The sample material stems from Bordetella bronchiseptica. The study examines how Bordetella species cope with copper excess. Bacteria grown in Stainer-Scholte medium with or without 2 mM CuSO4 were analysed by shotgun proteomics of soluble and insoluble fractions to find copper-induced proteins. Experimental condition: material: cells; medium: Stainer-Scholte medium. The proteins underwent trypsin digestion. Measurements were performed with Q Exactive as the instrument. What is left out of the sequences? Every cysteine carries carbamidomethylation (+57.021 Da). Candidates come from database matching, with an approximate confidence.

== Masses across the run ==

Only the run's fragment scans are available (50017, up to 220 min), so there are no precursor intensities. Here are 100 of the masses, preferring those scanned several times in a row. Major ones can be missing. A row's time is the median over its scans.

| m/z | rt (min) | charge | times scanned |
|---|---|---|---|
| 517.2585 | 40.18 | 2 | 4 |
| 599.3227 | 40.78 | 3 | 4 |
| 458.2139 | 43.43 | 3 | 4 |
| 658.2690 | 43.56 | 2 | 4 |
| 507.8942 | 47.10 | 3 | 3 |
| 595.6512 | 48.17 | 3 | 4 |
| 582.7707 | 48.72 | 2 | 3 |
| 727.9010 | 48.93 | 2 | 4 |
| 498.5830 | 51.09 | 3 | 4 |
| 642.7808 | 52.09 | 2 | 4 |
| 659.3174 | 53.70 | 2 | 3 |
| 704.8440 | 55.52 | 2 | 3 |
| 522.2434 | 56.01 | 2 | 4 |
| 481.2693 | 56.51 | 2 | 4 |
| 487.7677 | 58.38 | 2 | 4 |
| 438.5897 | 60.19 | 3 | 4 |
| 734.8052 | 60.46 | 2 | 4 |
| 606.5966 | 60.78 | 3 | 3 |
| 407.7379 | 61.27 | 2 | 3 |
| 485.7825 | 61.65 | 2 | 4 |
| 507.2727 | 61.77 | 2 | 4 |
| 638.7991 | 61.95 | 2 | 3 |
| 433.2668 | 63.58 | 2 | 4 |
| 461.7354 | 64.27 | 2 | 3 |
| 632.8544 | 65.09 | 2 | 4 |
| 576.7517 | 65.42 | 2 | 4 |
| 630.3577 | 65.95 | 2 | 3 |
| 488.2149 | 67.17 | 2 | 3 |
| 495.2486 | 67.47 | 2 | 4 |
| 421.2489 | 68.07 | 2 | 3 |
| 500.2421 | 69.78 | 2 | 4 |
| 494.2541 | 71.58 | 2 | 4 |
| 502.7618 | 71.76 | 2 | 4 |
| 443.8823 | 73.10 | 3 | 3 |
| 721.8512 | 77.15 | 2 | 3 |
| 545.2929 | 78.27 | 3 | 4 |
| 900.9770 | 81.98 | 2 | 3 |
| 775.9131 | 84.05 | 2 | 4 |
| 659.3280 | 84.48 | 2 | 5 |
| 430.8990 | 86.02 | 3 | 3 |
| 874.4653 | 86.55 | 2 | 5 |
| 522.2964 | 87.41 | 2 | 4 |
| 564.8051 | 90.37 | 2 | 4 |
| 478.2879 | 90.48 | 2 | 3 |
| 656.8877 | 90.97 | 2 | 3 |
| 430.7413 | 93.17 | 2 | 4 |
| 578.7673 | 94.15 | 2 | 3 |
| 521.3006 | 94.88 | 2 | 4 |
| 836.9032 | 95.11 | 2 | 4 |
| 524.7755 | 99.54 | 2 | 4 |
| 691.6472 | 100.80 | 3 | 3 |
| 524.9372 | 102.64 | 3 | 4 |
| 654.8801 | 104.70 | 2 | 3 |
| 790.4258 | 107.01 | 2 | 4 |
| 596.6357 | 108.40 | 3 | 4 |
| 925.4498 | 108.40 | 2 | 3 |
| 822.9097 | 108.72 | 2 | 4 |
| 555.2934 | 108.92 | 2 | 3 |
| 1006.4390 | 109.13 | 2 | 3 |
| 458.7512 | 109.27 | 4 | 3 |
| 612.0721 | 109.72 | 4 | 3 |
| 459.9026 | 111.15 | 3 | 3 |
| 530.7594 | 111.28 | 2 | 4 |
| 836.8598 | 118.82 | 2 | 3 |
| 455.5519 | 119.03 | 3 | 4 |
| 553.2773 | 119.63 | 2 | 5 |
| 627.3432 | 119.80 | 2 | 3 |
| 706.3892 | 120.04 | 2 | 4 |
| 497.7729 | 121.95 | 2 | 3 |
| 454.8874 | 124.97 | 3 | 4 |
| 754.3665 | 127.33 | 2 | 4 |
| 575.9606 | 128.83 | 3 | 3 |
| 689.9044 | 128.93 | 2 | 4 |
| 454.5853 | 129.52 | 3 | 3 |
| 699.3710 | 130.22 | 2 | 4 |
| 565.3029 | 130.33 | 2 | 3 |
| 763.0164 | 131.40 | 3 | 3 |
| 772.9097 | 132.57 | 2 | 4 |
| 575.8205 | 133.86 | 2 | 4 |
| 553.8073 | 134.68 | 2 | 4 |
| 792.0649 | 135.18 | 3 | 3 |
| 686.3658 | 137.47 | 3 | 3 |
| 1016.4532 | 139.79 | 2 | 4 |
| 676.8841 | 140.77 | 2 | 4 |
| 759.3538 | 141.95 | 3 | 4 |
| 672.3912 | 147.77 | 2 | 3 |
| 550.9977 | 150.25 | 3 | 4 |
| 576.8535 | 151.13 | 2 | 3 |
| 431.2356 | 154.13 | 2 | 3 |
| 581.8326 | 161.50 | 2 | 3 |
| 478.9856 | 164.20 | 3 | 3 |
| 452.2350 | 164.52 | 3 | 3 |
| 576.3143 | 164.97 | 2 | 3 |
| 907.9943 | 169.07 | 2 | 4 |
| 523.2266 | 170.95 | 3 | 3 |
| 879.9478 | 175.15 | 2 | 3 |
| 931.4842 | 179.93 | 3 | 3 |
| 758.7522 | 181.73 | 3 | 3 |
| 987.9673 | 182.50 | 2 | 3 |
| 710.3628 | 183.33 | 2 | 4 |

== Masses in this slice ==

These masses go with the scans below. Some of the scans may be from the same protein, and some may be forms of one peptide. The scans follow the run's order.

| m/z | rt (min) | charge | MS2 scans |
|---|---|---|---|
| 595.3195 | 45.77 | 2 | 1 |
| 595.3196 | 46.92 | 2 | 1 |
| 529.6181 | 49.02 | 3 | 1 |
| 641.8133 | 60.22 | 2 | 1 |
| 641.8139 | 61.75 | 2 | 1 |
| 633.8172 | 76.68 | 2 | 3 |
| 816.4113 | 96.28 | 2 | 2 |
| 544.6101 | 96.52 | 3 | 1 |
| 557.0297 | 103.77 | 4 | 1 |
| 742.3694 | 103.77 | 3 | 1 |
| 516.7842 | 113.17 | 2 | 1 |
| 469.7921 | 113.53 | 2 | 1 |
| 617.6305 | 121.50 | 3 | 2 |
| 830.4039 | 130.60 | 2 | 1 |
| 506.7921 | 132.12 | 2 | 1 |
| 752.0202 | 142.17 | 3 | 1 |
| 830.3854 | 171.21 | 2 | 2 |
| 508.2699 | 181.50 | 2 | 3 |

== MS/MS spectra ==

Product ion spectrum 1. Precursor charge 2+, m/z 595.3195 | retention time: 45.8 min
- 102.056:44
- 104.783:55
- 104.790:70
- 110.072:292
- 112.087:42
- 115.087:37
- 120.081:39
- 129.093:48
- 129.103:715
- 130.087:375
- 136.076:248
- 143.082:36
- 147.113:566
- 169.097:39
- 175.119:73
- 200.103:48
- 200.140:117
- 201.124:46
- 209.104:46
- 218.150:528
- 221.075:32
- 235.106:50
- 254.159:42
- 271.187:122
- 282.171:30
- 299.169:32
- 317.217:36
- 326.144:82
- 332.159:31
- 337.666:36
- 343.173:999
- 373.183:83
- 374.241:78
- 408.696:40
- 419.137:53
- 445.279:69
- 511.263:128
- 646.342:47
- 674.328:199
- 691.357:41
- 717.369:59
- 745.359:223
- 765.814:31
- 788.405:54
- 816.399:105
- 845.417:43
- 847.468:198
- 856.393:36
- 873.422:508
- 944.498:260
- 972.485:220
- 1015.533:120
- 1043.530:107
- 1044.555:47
Shortlist:
1) RADPAYAAGVAK - 99%
Protein: Catalase (katA, P0A324)
Peak assignments:
mz,ion
147.113,y(1)
218.150,y(2)
317.217,y(3)
374.241,y(4)
445.279,y(5)
847.468,y(9)
343.173,b(3)
511.263,b(5)
674.328,b(6)
337.666,b(6)(2+)
745.359,b(7)
373.183,b(7)(2+)
816.399,b(8)
873.422,b(9)
972.485,b(10)
1043.530,b(11)
129.103,y(1)-H2O
130.087,y(1)-NH3
200.140,y(2)-H2O
201.124,y(2)-NH3
944.498,y(10)-H2O
1015.533,y(11)-H2O
326.144,b(3)-NH3
856.393,b(9)-NH3
717.369,a(7)
788.405,a(8)
115.087,internal AA-CO
143.082,internal AA
169.097,internal PA
200.103,internal AAG
235.106,internal AY
299.169,internal AAGV
332.159,internal PAY
112.087,Imm-R-NH3
136.076,Imm-Y

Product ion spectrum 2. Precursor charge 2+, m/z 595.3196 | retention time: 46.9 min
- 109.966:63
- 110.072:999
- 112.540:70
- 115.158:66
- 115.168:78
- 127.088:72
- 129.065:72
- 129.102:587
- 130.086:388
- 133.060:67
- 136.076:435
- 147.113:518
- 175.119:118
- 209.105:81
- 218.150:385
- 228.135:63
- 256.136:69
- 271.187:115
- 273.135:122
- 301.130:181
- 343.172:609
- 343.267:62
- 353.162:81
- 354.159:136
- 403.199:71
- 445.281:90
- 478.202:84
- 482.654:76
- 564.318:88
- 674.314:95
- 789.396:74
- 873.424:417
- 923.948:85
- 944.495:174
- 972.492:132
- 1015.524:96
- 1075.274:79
Same precursor as scan 1. Shared peaks include scan 1's b(3), b(6), b(9), b(10), y(1), y(2) and y(5).
Shortlist:
1) RADPAYAAGVAK - 99%
Protein: Catalase (katA, P0A324)
Peak assignments:
mz,ion
147.113,y(1)
218.150,y(2)
445.281,y(5)
343.172,b(3)
674.314,b(6)
873.424,b(9)
972.492,b(10)
129.102,y(1)-H2O
130.086,y(1)-NH3
944.495,y(10)-H2O
1015.524,y(11)-H2O
129.065,internal AG
228.135,internal AGV
403.199,internal PAYA
136.076,Imm-Y

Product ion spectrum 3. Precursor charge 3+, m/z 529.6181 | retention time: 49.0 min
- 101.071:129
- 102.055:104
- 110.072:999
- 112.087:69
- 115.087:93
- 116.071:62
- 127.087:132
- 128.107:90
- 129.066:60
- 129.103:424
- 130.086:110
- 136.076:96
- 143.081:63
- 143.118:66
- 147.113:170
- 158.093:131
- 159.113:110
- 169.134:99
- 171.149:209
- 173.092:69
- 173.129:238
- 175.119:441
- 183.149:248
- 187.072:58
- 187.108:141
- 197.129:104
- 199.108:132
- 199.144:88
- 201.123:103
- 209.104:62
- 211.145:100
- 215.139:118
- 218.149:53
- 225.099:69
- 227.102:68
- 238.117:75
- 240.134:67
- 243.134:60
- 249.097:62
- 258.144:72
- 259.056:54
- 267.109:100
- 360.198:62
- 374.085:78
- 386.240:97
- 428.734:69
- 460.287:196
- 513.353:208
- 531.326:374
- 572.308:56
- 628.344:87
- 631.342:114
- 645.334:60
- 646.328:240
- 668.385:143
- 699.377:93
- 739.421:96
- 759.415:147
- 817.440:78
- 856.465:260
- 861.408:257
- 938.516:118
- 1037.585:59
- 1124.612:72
Shortlist:
1) VPEHSVAQAHAAITR - 99%
Protein: aldehyde dehydrogenase (NAD(+)) (L490_1347, A0ABR4R812)
Peak assignments:
mz,ion
175.119,y(1)
460.287,y(4)
531.326,y(5)
668.385,y(6)
739.421,y(7)
938.516,y(9)
1037.585,y(10)
1124.612,y(11)
631.342,y(12)(2+)
197.129,b(2)
158.093,y(1)-NH3
169.134,a(2)
240.134,internal SVA-H2O
258.144,internal SVA
101.071,Imm-Q
102.055,Imm-E
110.072,Imm-H
112.087,Imm-R-NH3

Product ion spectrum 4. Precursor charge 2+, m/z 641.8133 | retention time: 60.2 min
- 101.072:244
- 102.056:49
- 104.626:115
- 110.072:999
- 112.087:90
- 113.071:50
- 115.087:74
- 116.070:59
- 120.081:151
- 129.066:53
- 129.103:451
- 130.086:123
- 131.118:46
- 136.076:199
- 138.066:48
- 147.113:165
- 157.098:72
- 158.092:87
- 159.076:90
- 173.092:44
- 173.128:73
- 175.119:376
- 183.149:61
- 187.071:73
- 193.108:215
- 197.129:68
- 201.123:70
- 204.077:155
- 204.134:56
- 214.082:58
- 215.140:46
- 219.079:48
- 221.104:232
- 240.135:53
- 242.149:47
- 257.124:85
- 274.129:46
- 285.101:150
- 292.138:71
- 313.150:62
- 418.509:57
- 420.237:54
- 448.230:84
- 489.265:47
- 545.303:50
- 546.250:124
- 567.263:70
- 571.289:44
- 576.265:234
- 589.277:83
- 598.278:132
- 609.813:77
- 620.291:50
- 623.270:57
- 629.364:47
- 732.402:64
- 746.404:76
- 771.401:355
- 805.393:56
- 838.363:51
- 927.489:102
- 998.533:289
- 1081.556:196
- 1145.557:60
Shortlist:
1) HM(+15.99)AGVPEEIQR - 99%
Protein: Catalase (katA, P0A324)
Peak assignments:
mz,ion
175.119,y(1)
545.303,y(4)
771.401,y(6)
927.489,y(8)
998.533,y(9)
1145.557,y(10)
285.101,b(2)
158.092,y(1)-NH3
221.104,b(2)-CH4SO
292.138,b(3)-CH4SO
448.230,b(5)-CH4SO
546.250,b(10)-NH3(2+)
609.813,parent-CH4SO(2+)
101.072,Imm-Q
102.056,Imm-E
110.072,Imm-H
112.087,Imm-R-NH3

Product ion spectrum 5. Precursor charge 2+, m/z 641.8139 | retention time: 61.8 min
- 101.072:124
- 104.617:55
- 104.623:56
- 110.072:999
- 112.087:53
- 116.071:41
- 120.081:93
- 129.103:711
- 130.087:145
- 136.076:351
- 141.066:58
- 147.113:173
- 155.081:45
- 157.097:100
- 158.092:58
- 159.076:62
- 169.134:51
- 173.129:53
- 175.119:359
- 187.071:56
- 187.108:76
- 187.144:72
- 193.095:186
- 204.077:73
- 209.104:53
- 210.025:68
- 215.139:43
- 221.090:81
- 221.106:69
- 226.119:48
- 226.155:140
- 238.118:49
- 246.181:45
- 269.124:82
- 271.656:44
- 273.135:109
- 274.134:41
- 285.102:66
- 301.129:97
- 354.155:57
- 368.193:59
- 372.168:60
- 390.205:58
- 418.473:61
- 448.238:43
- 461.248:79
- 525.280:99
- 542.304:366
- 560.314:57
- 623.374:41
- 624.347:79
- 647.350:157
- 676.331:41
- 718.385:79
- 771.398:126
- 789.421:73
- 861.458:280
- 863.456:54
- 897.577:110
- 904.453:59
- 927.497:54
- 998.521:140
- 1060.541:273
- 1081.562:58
The same precursor as scan 4, but 2 min later. The peaks in common include scan 4's b(2), y(1), y(6), y(8) and y(9).
Shortlist:
1) HM(+15.99)AGVPEEIQR - 90%
Protein: Catalase (katA, P0A324)
Peak assignments:
mz,ion
175.119,y(1)
771.398,y(6)
927.497,y(8)
998.521,y(9)
285.102,b(2)
158.092,y(1)-NH3
1081.562,y(10)-CH4SO
101.072,Imm-Q
110.072,Imm-H
112.087,Imm-R-NH3

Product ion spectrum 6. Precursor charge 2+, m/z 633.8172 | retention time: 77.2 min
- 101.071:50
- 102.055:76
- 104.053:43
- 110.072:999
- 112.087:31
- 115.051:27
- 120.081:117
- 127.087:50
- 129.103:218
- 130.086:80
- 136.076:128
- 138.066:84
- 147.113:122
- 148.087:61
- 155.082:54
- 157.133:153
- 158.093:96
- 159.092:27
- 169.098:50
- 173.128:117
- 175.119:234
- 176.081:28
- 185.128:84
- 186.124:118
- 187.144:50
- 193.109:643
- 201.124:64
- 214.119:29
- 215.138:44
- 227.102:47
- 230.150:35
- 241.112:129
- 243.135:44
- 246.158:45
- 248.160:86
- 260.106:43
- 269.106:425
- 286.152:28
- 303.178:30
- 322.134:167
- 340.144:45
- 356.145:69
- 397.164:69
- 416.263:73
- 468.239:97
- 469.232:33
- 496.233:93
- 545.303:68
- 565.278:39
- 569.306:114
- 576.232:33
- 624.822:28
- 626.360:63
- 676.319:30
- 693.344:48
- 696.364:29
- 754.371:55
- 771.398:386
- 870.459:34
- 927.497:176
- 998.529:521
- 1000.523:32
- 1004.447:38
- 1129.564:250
Relative to scan 4, the neutral mass is about 15.99 Da lighter. Shared peaks include scan 4's y(1), y(4), y(6), y(8) and y(9). Moved by the same mass: scan 4's b(2) to 269.106, y(10) to 1129.564.
Shortlist:
1) HMAGVPEEIQR - 99%
Protein: Catalase (katA, P0A324)
Peak assignments:
mz,ion
175.119,y(1)
303.178,y(2)
416.263,y(3)
545.303,y(4)
771.398,y(6)
870.459,y(7)
927.497,y(8)
998.529,y(9)
1129.564,y(10)
269.106,b(2)
340.144,b(3)
397.164,b(4)
496.233,b(5)
158.093,y(1)-NH3
286.152,y(2)-NH3
754.371,y(6)-NH3
322.134,b(3)-H2O
241.112,a(2)
468.239,a(5)
215.138,internal EI-CO
227.102,internal PE
243.135,internal EI
260.106,internal MAG
356.145,internal PEE
469.232,internal PEEI
101.071,Imm-Q
102.055,Imm-E
104.053,Imm-M
110.072,Imm-H
112.087,Imm-R-NH3

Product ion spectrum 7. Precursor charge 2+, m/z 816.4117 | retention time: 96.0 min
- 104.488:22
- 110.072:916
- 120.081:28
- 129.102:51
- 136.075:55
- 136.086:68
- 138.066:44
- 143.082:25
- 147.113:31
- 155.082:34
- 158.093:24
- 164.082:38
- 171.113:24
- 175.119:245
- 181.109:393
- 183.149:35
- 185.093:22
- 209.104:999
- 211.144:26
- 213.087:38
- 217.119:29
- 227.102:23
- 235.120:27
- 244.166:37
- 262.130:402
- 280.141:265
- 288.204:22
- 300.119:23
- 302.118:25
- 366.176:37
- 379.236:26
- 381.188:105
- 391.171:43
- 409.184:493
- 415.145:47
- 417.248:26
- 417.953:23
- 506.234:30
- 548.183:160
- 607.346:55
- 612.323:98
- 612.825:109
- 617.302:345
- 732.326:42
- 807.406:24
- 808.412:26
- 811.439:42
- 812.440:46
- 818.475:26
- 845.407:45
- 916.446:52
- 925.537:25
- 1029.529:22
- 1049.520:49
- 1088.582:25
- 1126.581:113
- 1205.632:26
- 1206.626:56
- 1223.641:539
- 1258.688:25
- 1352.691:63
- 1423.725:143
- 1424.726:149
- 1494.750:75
Shortlist:
1) HAAEPPLALDGQAADR - 99%
Protein: Catalase (katA, P0A324)
Peak assignments:
mz,ion
175.119,y(1)
617.302,y(6)
732.326,y(7)
845.407,y(8)
916.446,y(9)
1029.529,y(10)
1126.581,y(11)
1223.641,y(12)
612.323,y(12)(2+)
1352.691,y(13)
1423.725,y(14)
1494.750,y(15)
209.104,b(2)
280.141,b(3)
409.184,b(4)
506.234,b(5)
158.093,y(1)-NH3
1205.632,y(12)-H2O
1206.626,y(12)-NH3
262.130,b(3)-H2O
391.171,b(4)-H2O
181.109,a(2)
381.188,a(4)
807.406,parent-H2O(2+)
143.082,internal AA
183.149,internal PL-CO
211.144,internal PL
227.102,internal EP
379.236,internal PPLA
607.346,internal PPLALD
110.072,Imm-H
612.825,y(12)(2+) 13C
1424.726,y(14) 13C

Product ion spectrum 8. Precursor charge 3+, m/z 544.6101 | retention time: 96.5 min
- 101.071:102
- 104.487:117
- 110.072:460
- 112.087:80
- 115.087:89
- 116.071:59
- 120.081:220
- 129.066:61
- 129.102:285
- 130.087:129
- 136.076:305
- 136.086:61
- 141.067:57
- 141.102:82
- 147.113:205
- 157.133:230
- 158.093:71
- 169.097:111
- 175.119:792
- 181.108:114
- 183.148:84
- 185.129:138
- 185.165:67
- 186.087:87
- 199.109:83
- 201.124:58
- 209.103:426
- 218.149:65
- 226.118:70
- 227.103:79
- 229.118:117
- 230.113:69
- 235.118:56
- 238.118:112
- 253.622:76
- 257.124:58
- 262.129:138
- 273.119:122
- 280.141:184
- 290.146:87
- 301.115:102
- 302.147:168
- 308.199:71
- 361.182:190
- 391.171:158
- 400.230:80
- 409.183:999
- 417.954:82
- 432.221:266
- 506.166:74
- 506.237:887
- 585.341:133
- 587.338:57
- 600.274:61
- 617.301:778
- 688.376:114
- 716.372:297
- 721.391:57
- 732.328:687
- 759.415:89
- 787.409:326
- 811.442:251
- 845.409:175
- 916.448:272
Same neutral mass as scan 7, at another charge. Shared peaks include that scan's b(3), b(4), b(5), y(1), y(6), y(7), y(8) and y(9).
Shortlist:
1) HAAEPPLALDGQAADR - 99%
Protein: Catalase (katA, P0A324)
Peak assignments:
mz,ion
175.119,y(1)
290.146,y(2)
361.182,y(3)
432.221,y(4)
617.301,y(6)
732.328,y(7)
845.409,y(8)
916.448,y(9)
209.103,b(2)
280.141,b(3)
409.183,b(4)
506.237,b(5)
253.622,b(5)(2+)
302.147,b(6)(2+)
716.372,b(7)
787.409,b(8)
158.093,y(1)-NH3
273.119,y(2)-NH3
600.274,y(6)-NH3
262.129,b(3)-H2O
391.171,b(4)-H2O
181.108,a(2)
688.376,a(7)
759.415,a(8)
157.133,internal LA-CO
185.129,internal LA
186.087,internal GQ
199.109,internal EP-CO
201.124,internal LD-CO
227.103,internal EP
229.118,internal LD
257.124,internal GQA
301.115,internal DGQ
308.199,internal PPL
101.071,Imm-Q
110.072,Imm-H
112.087,Imm-R-NH3

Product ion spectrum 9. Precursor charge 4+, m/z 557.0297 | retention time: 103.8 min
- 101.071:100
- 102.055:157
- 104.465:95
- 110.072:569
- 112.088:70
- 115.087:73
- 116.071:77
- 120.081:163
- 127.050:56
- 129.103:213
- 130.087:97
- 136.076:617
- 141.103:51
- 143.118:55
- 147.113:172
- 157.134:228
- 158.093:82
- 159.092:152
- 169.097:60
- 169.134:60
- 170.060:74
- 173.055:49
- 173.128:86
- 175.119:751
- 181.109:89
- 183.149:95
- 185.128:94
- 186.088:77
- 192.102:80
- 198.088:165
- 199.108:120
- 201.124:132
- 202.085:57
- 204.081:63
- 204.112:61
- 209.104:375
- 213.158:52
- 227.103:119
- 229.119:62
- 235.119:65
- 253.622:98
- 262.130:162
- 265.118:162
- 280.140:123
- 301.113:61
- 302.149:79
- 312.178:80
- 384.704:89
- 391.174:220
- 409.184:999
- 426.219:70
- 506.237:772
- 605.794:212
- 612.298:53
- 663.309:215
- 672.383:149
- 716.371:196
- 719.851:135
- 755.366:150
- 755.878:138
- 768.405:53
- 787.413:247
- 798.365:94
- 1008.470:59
Compared with scan 7, the neutral mass is about 593.28 Da heavier. The peaks in common include that scan's b(2), b(3), b(4), b(5) and y(1).
Shortlist:
1) HAAEPPLALDGQAADRWNHR - 99%
Protein: Catalase (katA, P0A324)
Peak assignments:
mz,ion
175.119,y(1)
312.178,y(2)
426.219,y(3)
612.298,y(4)
768.405,y(5)
384.704,y(5)(2+)
605.794,y(10)(2+)
663.309,y(11)(2+)
719.851,y(12)(2+)
755.366,y(13)(2+)
209.104,b(2)
280.140,b(3)
409.184,b(4)
506.237,b(5)
253.622,b(5)(2+)
302.149,b(6)(2+)
716.371,b(7)
787.413,b(8)
158.093,y(1)-NH3
1008.470,y(8)-NH3
262.130,b(3)-H2O
391.174,b(4)-H2O
181.109,a(2)
157.134,internal LA-CO
173.055,internal DG
185.128,internal LA
186.088,internal GQ
199.108,internal EP-CO
201.124,internal LD-CO
227.103,internal EP
229.119,internal LD
301.113,internal DGQ
101.071,Imm-Q
102.055,Imm-E
110.072,Imm-H
112.088,Imm-R-NH3
159.092,Imm-W

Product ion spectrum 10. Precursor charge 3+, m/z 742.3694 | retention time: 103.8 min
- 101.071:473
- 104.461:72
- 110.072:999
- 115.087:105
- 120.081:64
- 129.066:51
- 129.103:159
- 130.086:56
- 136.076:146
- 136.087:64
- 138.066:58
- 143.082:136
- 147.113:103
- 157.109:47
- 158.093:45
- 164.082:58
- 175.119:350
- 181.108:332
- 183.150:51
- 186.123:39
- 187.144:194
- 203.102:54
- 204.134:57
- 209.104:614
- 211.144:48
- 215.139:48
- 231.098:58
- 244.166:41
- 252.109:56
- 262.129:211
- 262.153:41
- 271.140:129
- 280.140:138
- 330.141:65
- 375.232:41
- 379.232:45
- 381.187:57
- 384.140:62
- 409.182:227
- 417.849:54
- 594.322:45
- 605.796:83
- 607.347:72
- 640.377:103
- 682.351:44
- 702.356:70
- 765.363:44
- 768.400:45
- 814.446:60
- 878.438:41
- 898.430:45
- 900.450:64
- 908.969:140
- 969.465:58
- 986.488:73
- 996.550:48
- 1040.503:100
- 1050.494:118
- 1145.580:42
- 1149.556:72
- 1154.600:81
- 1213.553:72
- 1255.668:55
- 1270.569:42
Same neutral mass as scan 9, in a different charge state and at about the same time. Shared peaks include scan 9's b(2), b(3), b(4), y(1), y(5) and y(10)(2+).
Shortlist:
1) HAAEPPLALDGQAADRWNHR - 90%
Protein: Catalase (katA, P0A324)
Peak assignments:
mz,ion
175.119,y(1)
768.400,y(5)
605.796,y(10)(2+)
908.969,y(16)(2+)
209.104,b(2)
280.140,b(3)
409.182,b(4)
900.450,b(17)(2+)
157.109,y(1)-H2O
158.093,y(1)-NH3
262.129,b(3)-H2O
181.108,a(2)
381.187,a(4)
115.087,internal AA-CO
143.082,internal AA
183.150,internal PL-CO
211.144,internal PL
252.109,internal NH
271.140,internal QAA
379.232,internal PPLA
607.347,internal PPLALD
101.071,Imm-Q
110.072,Imm-H

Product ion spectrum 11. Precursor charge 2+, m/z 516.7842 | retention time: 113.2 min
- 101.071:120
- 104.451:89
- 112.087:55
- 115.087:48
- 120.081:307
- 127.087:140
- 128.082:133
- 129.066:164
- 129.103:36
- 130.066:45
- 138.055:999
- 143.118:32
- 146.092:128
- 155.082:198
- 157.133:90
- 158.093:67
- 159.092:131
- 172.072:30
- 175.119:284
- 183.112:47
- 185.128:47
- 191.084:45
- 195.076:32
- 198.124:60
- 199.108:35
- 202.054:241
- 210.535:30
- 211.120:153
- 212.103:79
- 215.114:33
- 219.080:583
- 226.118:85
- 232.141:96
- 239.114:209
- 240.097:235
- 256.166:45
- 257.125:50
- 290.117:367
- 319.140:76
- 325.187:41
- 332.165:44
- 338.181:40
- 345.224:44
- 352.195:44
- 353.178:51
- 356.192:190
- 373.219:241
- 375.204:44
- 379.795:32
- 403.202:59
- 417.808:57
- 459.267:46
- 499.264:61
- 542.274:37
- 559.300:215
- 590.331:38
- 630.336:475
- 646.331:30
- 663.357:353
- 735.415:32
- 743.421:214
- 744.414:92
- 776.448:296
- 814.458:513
Shortlist:
1) QQLFGNIGR - 99%
Protein: Catalase (katA, P0A324)
Peak assignments:
mz,ion
175.119,y(1)
232.141,y(2)
345.224,y(3)
459.267,y(4)
663.357,y(6)
776.448,y(7)
257.125,b(2)
158.093,y(1)-NH3
215.114,y(2)-NH3
646.331,y(6)-NH3
239.114,b(2)-H2O
240.097,b(2)-NH3
352.195,b(3)-H2O
353.178,b(3)-NH3
499.264,b(4)-H2O
101.071,a(1)
319.140,internal FGN
112.087,Imm-R-NH3
120.081,Imm-F
Probably co-isolated: AM(+15.99)AIAWPTR, 2+, precursor 516.77. Ions: b(2) 219.080, b(3) 290.117, y(3) 373.219, b(4) 403.202, y(4) 559.300, y(5) 630.336, y(6) 743.421, y(7) 814.458

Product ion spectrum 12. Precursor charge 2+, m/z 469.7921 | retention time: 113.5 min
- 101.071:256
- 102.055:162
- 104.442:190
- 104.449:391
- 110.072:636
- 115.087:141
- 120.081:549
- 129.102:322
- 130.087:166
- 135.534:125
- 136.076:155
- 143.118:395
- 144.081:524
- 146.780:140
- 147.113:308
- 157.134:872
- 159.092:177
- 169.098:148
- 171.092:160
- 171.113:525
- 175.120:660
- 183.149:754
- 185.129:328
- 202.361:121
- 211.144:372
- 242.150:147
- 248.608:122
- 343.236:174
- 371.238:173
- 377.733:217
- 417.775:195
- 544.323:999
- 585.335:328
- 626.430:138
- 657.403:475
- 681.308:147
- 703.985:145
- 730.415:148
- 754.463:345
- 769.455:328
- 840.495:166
Shortlist:
1) ALPLAQGIR - 70%
2) none of these - 30%
Protein: aldehyde dehydrogenase (NAD(+)) (L490_1347, A0ABR4R812), if the peptide is right
Peak assignments:
mz,ion
175.120,y(1)
544.323,y(5)
657.403,y(6)
754.463,y(7)
377.733,y(7)(2+)
185.129,b(2)
157.134,a(2)
101.071,Imm-Q

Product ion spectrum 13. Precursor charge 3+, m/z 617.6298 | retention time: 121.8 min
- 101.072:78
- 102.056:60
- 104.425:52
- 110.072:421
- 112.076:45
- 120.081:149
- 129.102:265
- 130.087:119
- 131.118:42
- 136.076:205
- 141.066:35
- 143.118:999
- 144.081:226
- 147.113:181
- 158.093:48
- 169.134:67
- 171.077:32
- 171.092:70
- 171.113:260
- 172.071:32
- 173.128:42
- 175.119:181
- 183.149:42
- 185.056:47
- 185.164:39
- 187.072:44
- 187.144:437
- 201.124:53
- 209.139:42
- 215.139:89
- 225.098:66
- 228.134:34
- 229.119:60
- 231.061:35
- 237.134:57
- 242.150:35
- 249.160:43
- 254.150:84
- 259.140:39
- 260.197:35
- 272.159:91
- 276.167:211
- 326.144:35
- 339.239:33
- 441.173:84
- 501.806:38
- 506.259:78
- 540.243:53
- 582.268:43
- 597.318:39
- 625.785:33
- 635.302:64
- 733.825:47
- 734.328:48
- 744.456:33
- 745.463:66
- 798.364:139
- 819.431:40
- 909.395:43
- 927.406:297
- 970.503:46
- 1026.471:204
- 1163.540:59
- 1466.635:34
Shortlist: no peptide assigned

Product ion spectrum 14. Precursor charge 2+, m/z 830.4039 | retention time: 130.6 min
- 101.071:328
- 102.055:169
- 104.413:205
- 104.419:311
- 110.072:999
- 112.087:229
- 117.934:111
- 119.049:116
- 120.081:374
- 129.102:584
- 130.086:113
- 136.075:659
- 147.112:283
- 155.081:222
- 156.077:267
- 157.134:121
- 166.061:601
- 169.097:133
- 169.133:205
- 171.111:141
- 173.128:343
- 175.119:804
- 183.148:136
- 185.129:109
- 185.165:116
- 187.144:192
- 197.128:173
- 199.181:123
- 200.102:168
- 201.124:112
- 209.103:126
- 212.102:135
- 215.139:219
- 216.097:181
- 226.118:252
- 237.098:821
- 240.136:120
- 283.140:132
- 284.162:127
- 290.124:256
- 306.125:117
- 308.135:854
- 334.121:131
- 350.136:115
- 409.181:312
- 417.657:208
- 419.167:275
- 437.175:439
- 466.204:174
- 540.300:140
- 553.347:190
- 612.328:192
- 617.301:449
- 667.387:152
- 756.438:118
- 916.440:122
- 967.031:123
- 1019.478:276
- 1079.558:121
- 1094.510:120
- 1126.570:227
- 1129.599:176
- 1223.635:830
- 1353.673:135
Against scan 7, this peptide measures about 27.98 Da heavier. The peaks in common include scan 7's y(1), y(6), y(9), y(11), y(12) and y(12)(2+). Shifted by that mass: scan 7's b(4) to 437.175.
Shortlist:
1) (+27.99)-HAAEPPLALDGQAADR - 85%
2) none of these - 15%
Protein: Catalase (katA, P0A324)
Peak assignments:
mz,ion
175.119,y(1)
617.301,y(6)
916.440,y(9)
1126.570,y(11)
1223.635,y(12)
612.328,y(12)(2+)
166.061,b(1)
237.098,b(2)
308.135,b(3)
437.175,b(4)
290.124,b(3)-H2O
419.167,b(4)-H2O
209.103,a(2)
409.181,a(4)
157.134,internal LA-CO
185.129,internal LA
200.102,internal QA
101.071,Imm-Q
102.055,Imm-E
110.072,Imm-H
112.087,Imm-R-NH3

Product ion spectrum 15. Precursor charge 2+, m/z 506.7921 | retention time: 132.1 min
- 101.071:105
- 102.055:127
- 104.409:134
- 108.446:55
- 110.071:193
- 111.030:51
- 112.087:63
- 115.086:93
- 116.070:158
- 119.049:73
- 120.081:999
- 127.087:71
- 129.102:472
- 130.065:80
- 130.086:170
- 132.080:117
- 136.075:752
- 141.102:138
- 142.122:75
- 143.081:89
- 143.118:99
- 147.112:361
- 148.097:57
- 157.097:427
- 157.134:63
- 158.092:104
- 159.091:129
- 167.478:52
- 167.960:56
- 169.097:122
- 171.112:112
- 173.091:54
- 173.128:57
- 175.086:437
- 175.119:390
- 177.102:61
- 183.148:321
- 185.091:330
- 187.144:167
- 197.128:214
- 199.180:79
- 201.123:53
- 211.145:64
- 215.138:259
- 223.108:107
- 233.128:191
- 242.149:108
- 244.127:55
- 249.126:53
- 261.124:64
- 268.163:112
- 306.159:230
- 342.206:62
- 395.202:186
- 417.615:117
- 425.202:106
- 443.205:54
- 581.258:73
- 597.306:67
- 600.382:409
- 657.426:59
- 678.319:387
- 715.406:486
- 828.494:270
Shortlist:
1) SPIDGALLAR - 75%
2) none of these - 25%
Protein: aldehyde dehydrogenase (NAD(+)) (L490_1347, A0ABR4R812), if the peptide is right
Peak assignments:
mz,ion
175.119,y(1)
600.382,y(6)
715.406,y(7)
828.494,y(8)
185.091,b(2)
158.092,y(1)-NH3
157.097,a(2)
242.149,internal GAL
112.087,Imm-R-NH3

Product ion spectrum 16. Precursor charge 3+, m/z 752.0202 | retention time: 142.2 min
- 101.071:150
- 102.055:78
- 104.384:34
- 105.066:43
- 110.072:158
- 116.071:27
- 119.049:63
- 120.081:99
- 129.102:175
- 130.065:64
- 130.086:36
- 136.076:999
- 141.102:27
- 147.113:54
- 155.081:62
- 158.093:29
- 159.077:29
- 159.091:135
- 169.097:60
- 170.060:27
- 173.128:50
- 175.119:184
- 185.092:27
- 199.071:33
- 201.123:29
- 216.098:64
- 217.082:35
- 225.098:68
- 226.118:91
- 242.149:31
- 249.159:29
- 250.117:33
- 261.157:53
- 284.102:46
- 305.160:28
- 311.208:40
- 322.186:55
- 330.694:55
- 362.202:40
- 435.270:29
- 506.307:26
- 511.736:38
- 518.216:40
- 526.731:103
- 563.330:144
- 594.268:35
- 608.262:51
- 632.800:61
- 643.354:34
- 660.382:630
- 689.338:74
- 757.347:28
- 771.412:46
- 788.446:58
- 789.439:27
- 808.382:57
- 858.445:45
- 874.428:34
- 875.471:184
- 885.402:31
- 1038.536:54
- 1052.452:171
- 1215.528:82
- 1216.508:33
Shortlist:
1) WNHRVDEDYYSQPGALFR at M+1 - 99%
Protein: Catalase (katA, P0A324)
Peak assignments:
mz,ion
175.119,y(1)
322.186,y(2)
435.270,y(3)
506.307,y(4)
563.330,y(5)
660.382,y(6)
330.694,y(6)(2+)
788.446,y(7)
875.471,y(8)
1038.536,y(9)
808.382,b(6)
1052.452,b(8)
526.731,b(8)(2+)
608.262,b(9)(2+)
158.093,y(1)-NH3
305.160,y(2)-NH3
643.354,y(6)-NH3
771.412,y(7)-NH3
858.445,y(8)-NH3
284.102,b(2)-NH3
518.216,b(8)-NH3(2+)
155.081,internal PG
216.098,internal SQ
226.118,internal QP
242.149,internal GAL
101.071,Imm-Q
102.055,Imm-E
110.072,Imm-H
120.081,Imm-F
136.076,Imm-Y
159.091,Imm-W

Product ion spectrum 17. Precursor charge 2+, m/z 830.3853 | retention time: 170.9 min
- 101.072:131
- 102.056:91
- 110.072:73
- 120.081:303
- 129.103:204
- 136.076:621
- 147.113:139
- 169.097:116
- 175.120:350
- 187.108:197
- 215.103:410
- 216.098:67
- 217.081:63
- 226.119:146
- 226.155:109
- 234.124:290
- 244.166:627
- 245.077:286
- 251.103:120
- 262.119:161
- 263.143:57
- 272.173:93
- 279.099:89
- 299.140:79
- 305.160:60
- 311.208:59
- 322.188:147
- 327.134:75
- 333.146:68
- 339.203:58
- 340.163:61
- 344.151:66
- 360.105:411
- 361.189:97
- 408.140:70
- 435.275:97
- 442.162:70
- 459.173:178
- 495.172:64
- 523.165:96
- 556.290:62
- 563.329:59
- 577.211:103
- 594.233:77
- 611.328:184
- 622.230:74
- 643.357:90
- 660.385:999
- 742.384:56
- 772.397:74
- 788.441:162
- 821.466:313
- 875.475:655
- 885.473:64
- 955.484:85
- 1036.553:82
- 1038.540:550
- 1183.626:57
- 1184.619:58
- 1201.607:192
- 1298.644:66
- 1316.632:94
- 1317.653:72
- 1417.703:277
Shortlist:
1) VDEDYYSQPGALFR - 99%
Protein: Catalase (katA, P0A324)
Peak assignments:
mz,ion
175.120,y(1)
322.188,y(2)
435.275,y(3)
563.329,y(5)
660.385,y(6)
788.441,y(7)
875.475,y(8)
1038.540,y(9)
1201.607,y(10)
1316.632,y(11)
215.103,b(2)
459.173,b(4)
305.160,y(2)-NH3
643.357,y(6)-NH3
187.108,a(2)
216.098,internal SQ
217.081,internal DE-CO
226.119,internal QP
245.077,internal DE
251.103,internal YS
279.099,internal DY
299.140,internal YY-CO
327.134,internal YY
339.203,internal PGAL
360.105,internal DED
408.140,internal EDY
442.162,internal DYY
523.165,internal DEDY
101.072,Imm-Q
102.056,Imm-E
120.081,Imm-F
136.076,Imm-Y

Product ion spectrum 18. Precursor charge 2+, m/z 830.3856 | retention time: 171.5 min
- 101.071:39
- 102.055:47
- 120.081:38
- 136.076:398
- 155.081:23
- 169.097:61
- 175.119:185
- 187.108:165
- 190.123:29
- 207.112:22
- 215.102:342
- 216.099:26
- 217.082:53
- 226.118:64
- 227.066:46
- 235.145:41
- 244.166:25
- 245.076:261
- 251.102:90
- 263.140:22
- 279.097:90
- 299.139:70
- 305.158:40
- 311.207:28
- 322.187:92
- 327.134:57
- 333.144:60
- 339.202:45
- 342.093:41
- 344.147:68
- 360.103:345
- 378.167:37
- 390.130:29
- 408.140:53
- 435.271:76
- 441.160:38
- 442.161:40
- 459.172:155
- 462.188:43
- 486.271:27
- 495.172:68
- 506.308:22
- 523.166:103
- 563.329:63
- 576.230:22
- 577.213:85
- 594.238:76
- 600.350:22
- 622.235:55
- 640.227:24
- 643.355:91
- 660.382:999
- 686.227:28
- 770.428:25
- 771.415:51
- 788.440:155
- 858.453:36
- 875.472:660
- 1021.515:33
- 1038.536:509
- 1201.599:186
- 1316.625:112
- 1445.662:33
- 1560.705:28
The same precursor as scan 17. The peaks in common include scan 17's y(3), y(5), y(6), y(7), y(8), y(9), y(10) and y(11).
Shortlist:
1) VDEDYYSQPGALFR - 99%
Protein: Catalase (katA, P0A324)
Peak assignments:
mz,ion
175.119,y(1)
322.187,y(2)
435.271,y(3)
506.308,y(4)
563.329,y(5)
660.382,y(6)
788.440,y(7)
875.472,y(8)
1038.536,y(9)
1201.599,y(10)
1316.625,y(11)
1445.662,y(12)
1560.705,y(13)
215.102,b(2)
344.147,b(3)
459.172,b(4)
622.235,b(5)
305.158,y(2)-NH3
643.355,y(6)-NH3
771.415,y(7)-NH3
858.453,y(8)-NH3
1021.515,y(9)-NH3
441.160,b(4)-H2O
187.108,a(2)
594.238,a(5)
155.081,internal PG
216.099,internal SQ
217.082,internal DE-CO
226.118,internal QP
227.066,internal DE-H2O
245.076,internal DE
251.102,internal YS
279.097,internal DY
299.139,internal YY-CO
327.134,internal YY
339.202,internal PGAL
342.093,internal DED-H2O
360.103,internal DED
390.130,internal EDY-H2O
408.140,internal EDY
442.161,internal DYY
486.271,internal PGALF
523.166,internal DEDY
101.071,Imm-Q
102.055,Imm-E
120.081,Imm-F
136.076,Imm-Y

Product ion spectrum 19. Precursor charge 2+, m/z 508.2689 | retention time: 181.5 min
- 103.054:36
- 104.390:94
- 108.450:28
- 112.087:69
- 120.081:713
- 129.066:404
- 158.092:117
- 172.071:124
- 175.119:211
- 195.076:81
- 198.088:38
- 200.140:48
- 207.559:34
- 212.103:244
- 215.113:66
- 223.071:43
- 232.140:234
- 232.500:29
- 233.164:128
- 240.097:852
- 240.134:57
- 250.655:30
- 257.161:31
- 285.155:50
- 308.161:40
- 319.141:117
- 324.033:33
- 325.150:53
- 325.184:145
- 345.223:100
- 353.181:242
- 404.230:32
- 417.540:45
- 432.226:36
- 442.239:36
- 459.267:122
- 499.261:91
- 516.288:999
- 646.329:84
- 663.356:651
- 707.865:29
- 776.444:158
Compared with scan 11, the neutral mass is about 17.03 Da lighter. The peaks in common include that scan's y(1), y(2), y(3), y(4), y(6) and y(7). Moved by the same mass: scan 11's b(2) to 240.097.
Shortlist:
1) (-17.03)-QQLFGNIGR - 99%
Protein: Catalase (katA, P0A324)
Peak assignments:
mz,ion
175.119,y(1)
232.140,y(2)
345.223,y(3)
459.267,y(4)
516.288,y(5)
663.356,y(6)
776.444,y(7)
240.097,b(2)
353.181,b(3)
158.092,y(1)-NH3
215.113,y(2)-NH3
442.239,y(4)-NH3
646.329,y(6)-NH3
223.071,b(2)-NH3
212.103,a(2)
325.184,a(3)
499.261,parent-H2O(2+)
172.071,internal GN
285.155,internal GNI
319.141,internal FGN
432.226,internal LFGN
112.087,Imm-R-NH3
120.081,Imm-F

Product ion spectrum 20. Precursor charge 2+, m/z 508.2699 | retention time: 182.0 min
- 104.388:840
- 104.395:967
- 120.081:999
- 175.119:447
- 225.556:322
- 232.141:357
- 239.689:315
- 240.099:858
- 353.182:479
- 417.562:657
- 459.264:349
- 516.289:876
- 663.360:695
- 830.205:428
The same precursor as scan 19. Recurring here: scan 19's b(2), b(3), y(1), y(2), y(4), y(5) and y(6).
Shortlist:
1) (-17.03)-QQLFGNIGR - 99%
Protein: Catalase (katA, P0A324)
Peak assignments:
mz,ion
175.119,y(1)
232.141,y(2)
459.264,y(4)
516.289,y(5)
663.360,y(6)
240.099,b(2)
353.182,b(3)
120.081,Imm-F

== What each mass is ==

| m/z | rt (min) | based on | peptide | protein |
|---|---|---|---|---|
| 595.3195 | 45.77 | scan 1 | RADPAYAAGVAK | katA |
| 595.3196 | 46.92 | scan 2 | RADPAYAAGVAK | katA |
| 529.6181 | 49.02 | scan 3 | VPEHSVAQAHAAITR | aldehyde dehydrogenase (NAD(+)) (A0ABR4R812) |
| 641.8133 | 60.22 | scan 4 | HM(+15.99)AGVPEEIQR | katA |
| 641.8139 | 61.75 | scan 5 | HM(+15.99)AGVPEEIQR | katA |
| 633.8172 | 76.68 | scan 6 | HMAGVPEEIQR | katA |
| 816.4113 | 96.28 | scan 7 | HAAEPPLALDGQAADR | katA |
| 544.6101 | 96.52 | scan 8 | HAAEPPLALDGQAADR | katA |
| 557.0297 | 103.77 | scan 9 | HAAEPPLALDGQAADRWNHR | katA |
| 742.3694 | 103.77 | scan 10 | HAAEPPLALDGQAADRWNHR | katA |
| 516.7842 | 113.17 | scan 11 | QQLFGNIGR | katA |
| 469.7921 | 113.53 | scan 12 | ALPLAQGIR (uncertain) | aldehyde dehydrogenase (NAD(+)) (A0ABR4R812), if the peptide is right |
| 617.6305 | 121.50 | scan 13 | unknown | - |
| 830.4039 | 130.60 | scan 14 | (+27.99)-HAAEPPLALDGQAADR | katA |
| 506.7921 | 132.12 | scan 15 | SPIDGALLAR (uncertain) | aldehyde dehydrogenase (NAD(+)) (A0ABR4R812), if the peptide is right |
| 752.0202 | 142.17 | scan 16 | WNHRVDEDYYSQPGALFR at M+1 | katA |
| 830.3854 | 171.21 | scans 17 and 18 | VDEDYYSQPGALFR | katA |
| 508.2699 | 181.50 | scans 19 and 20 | (-17.03)-QQLFGNIGR | katA |

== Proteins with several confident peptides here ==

- Scans 1, 2, 4, 5, 6, 7, 8, 9, 10, 11, 14, 16, 17, 18, 19 and 20: 7 peptides of Catalase (katA, P0A324). These scans cover residues 398-431, 439-458 and 466-477 of its 482 residues.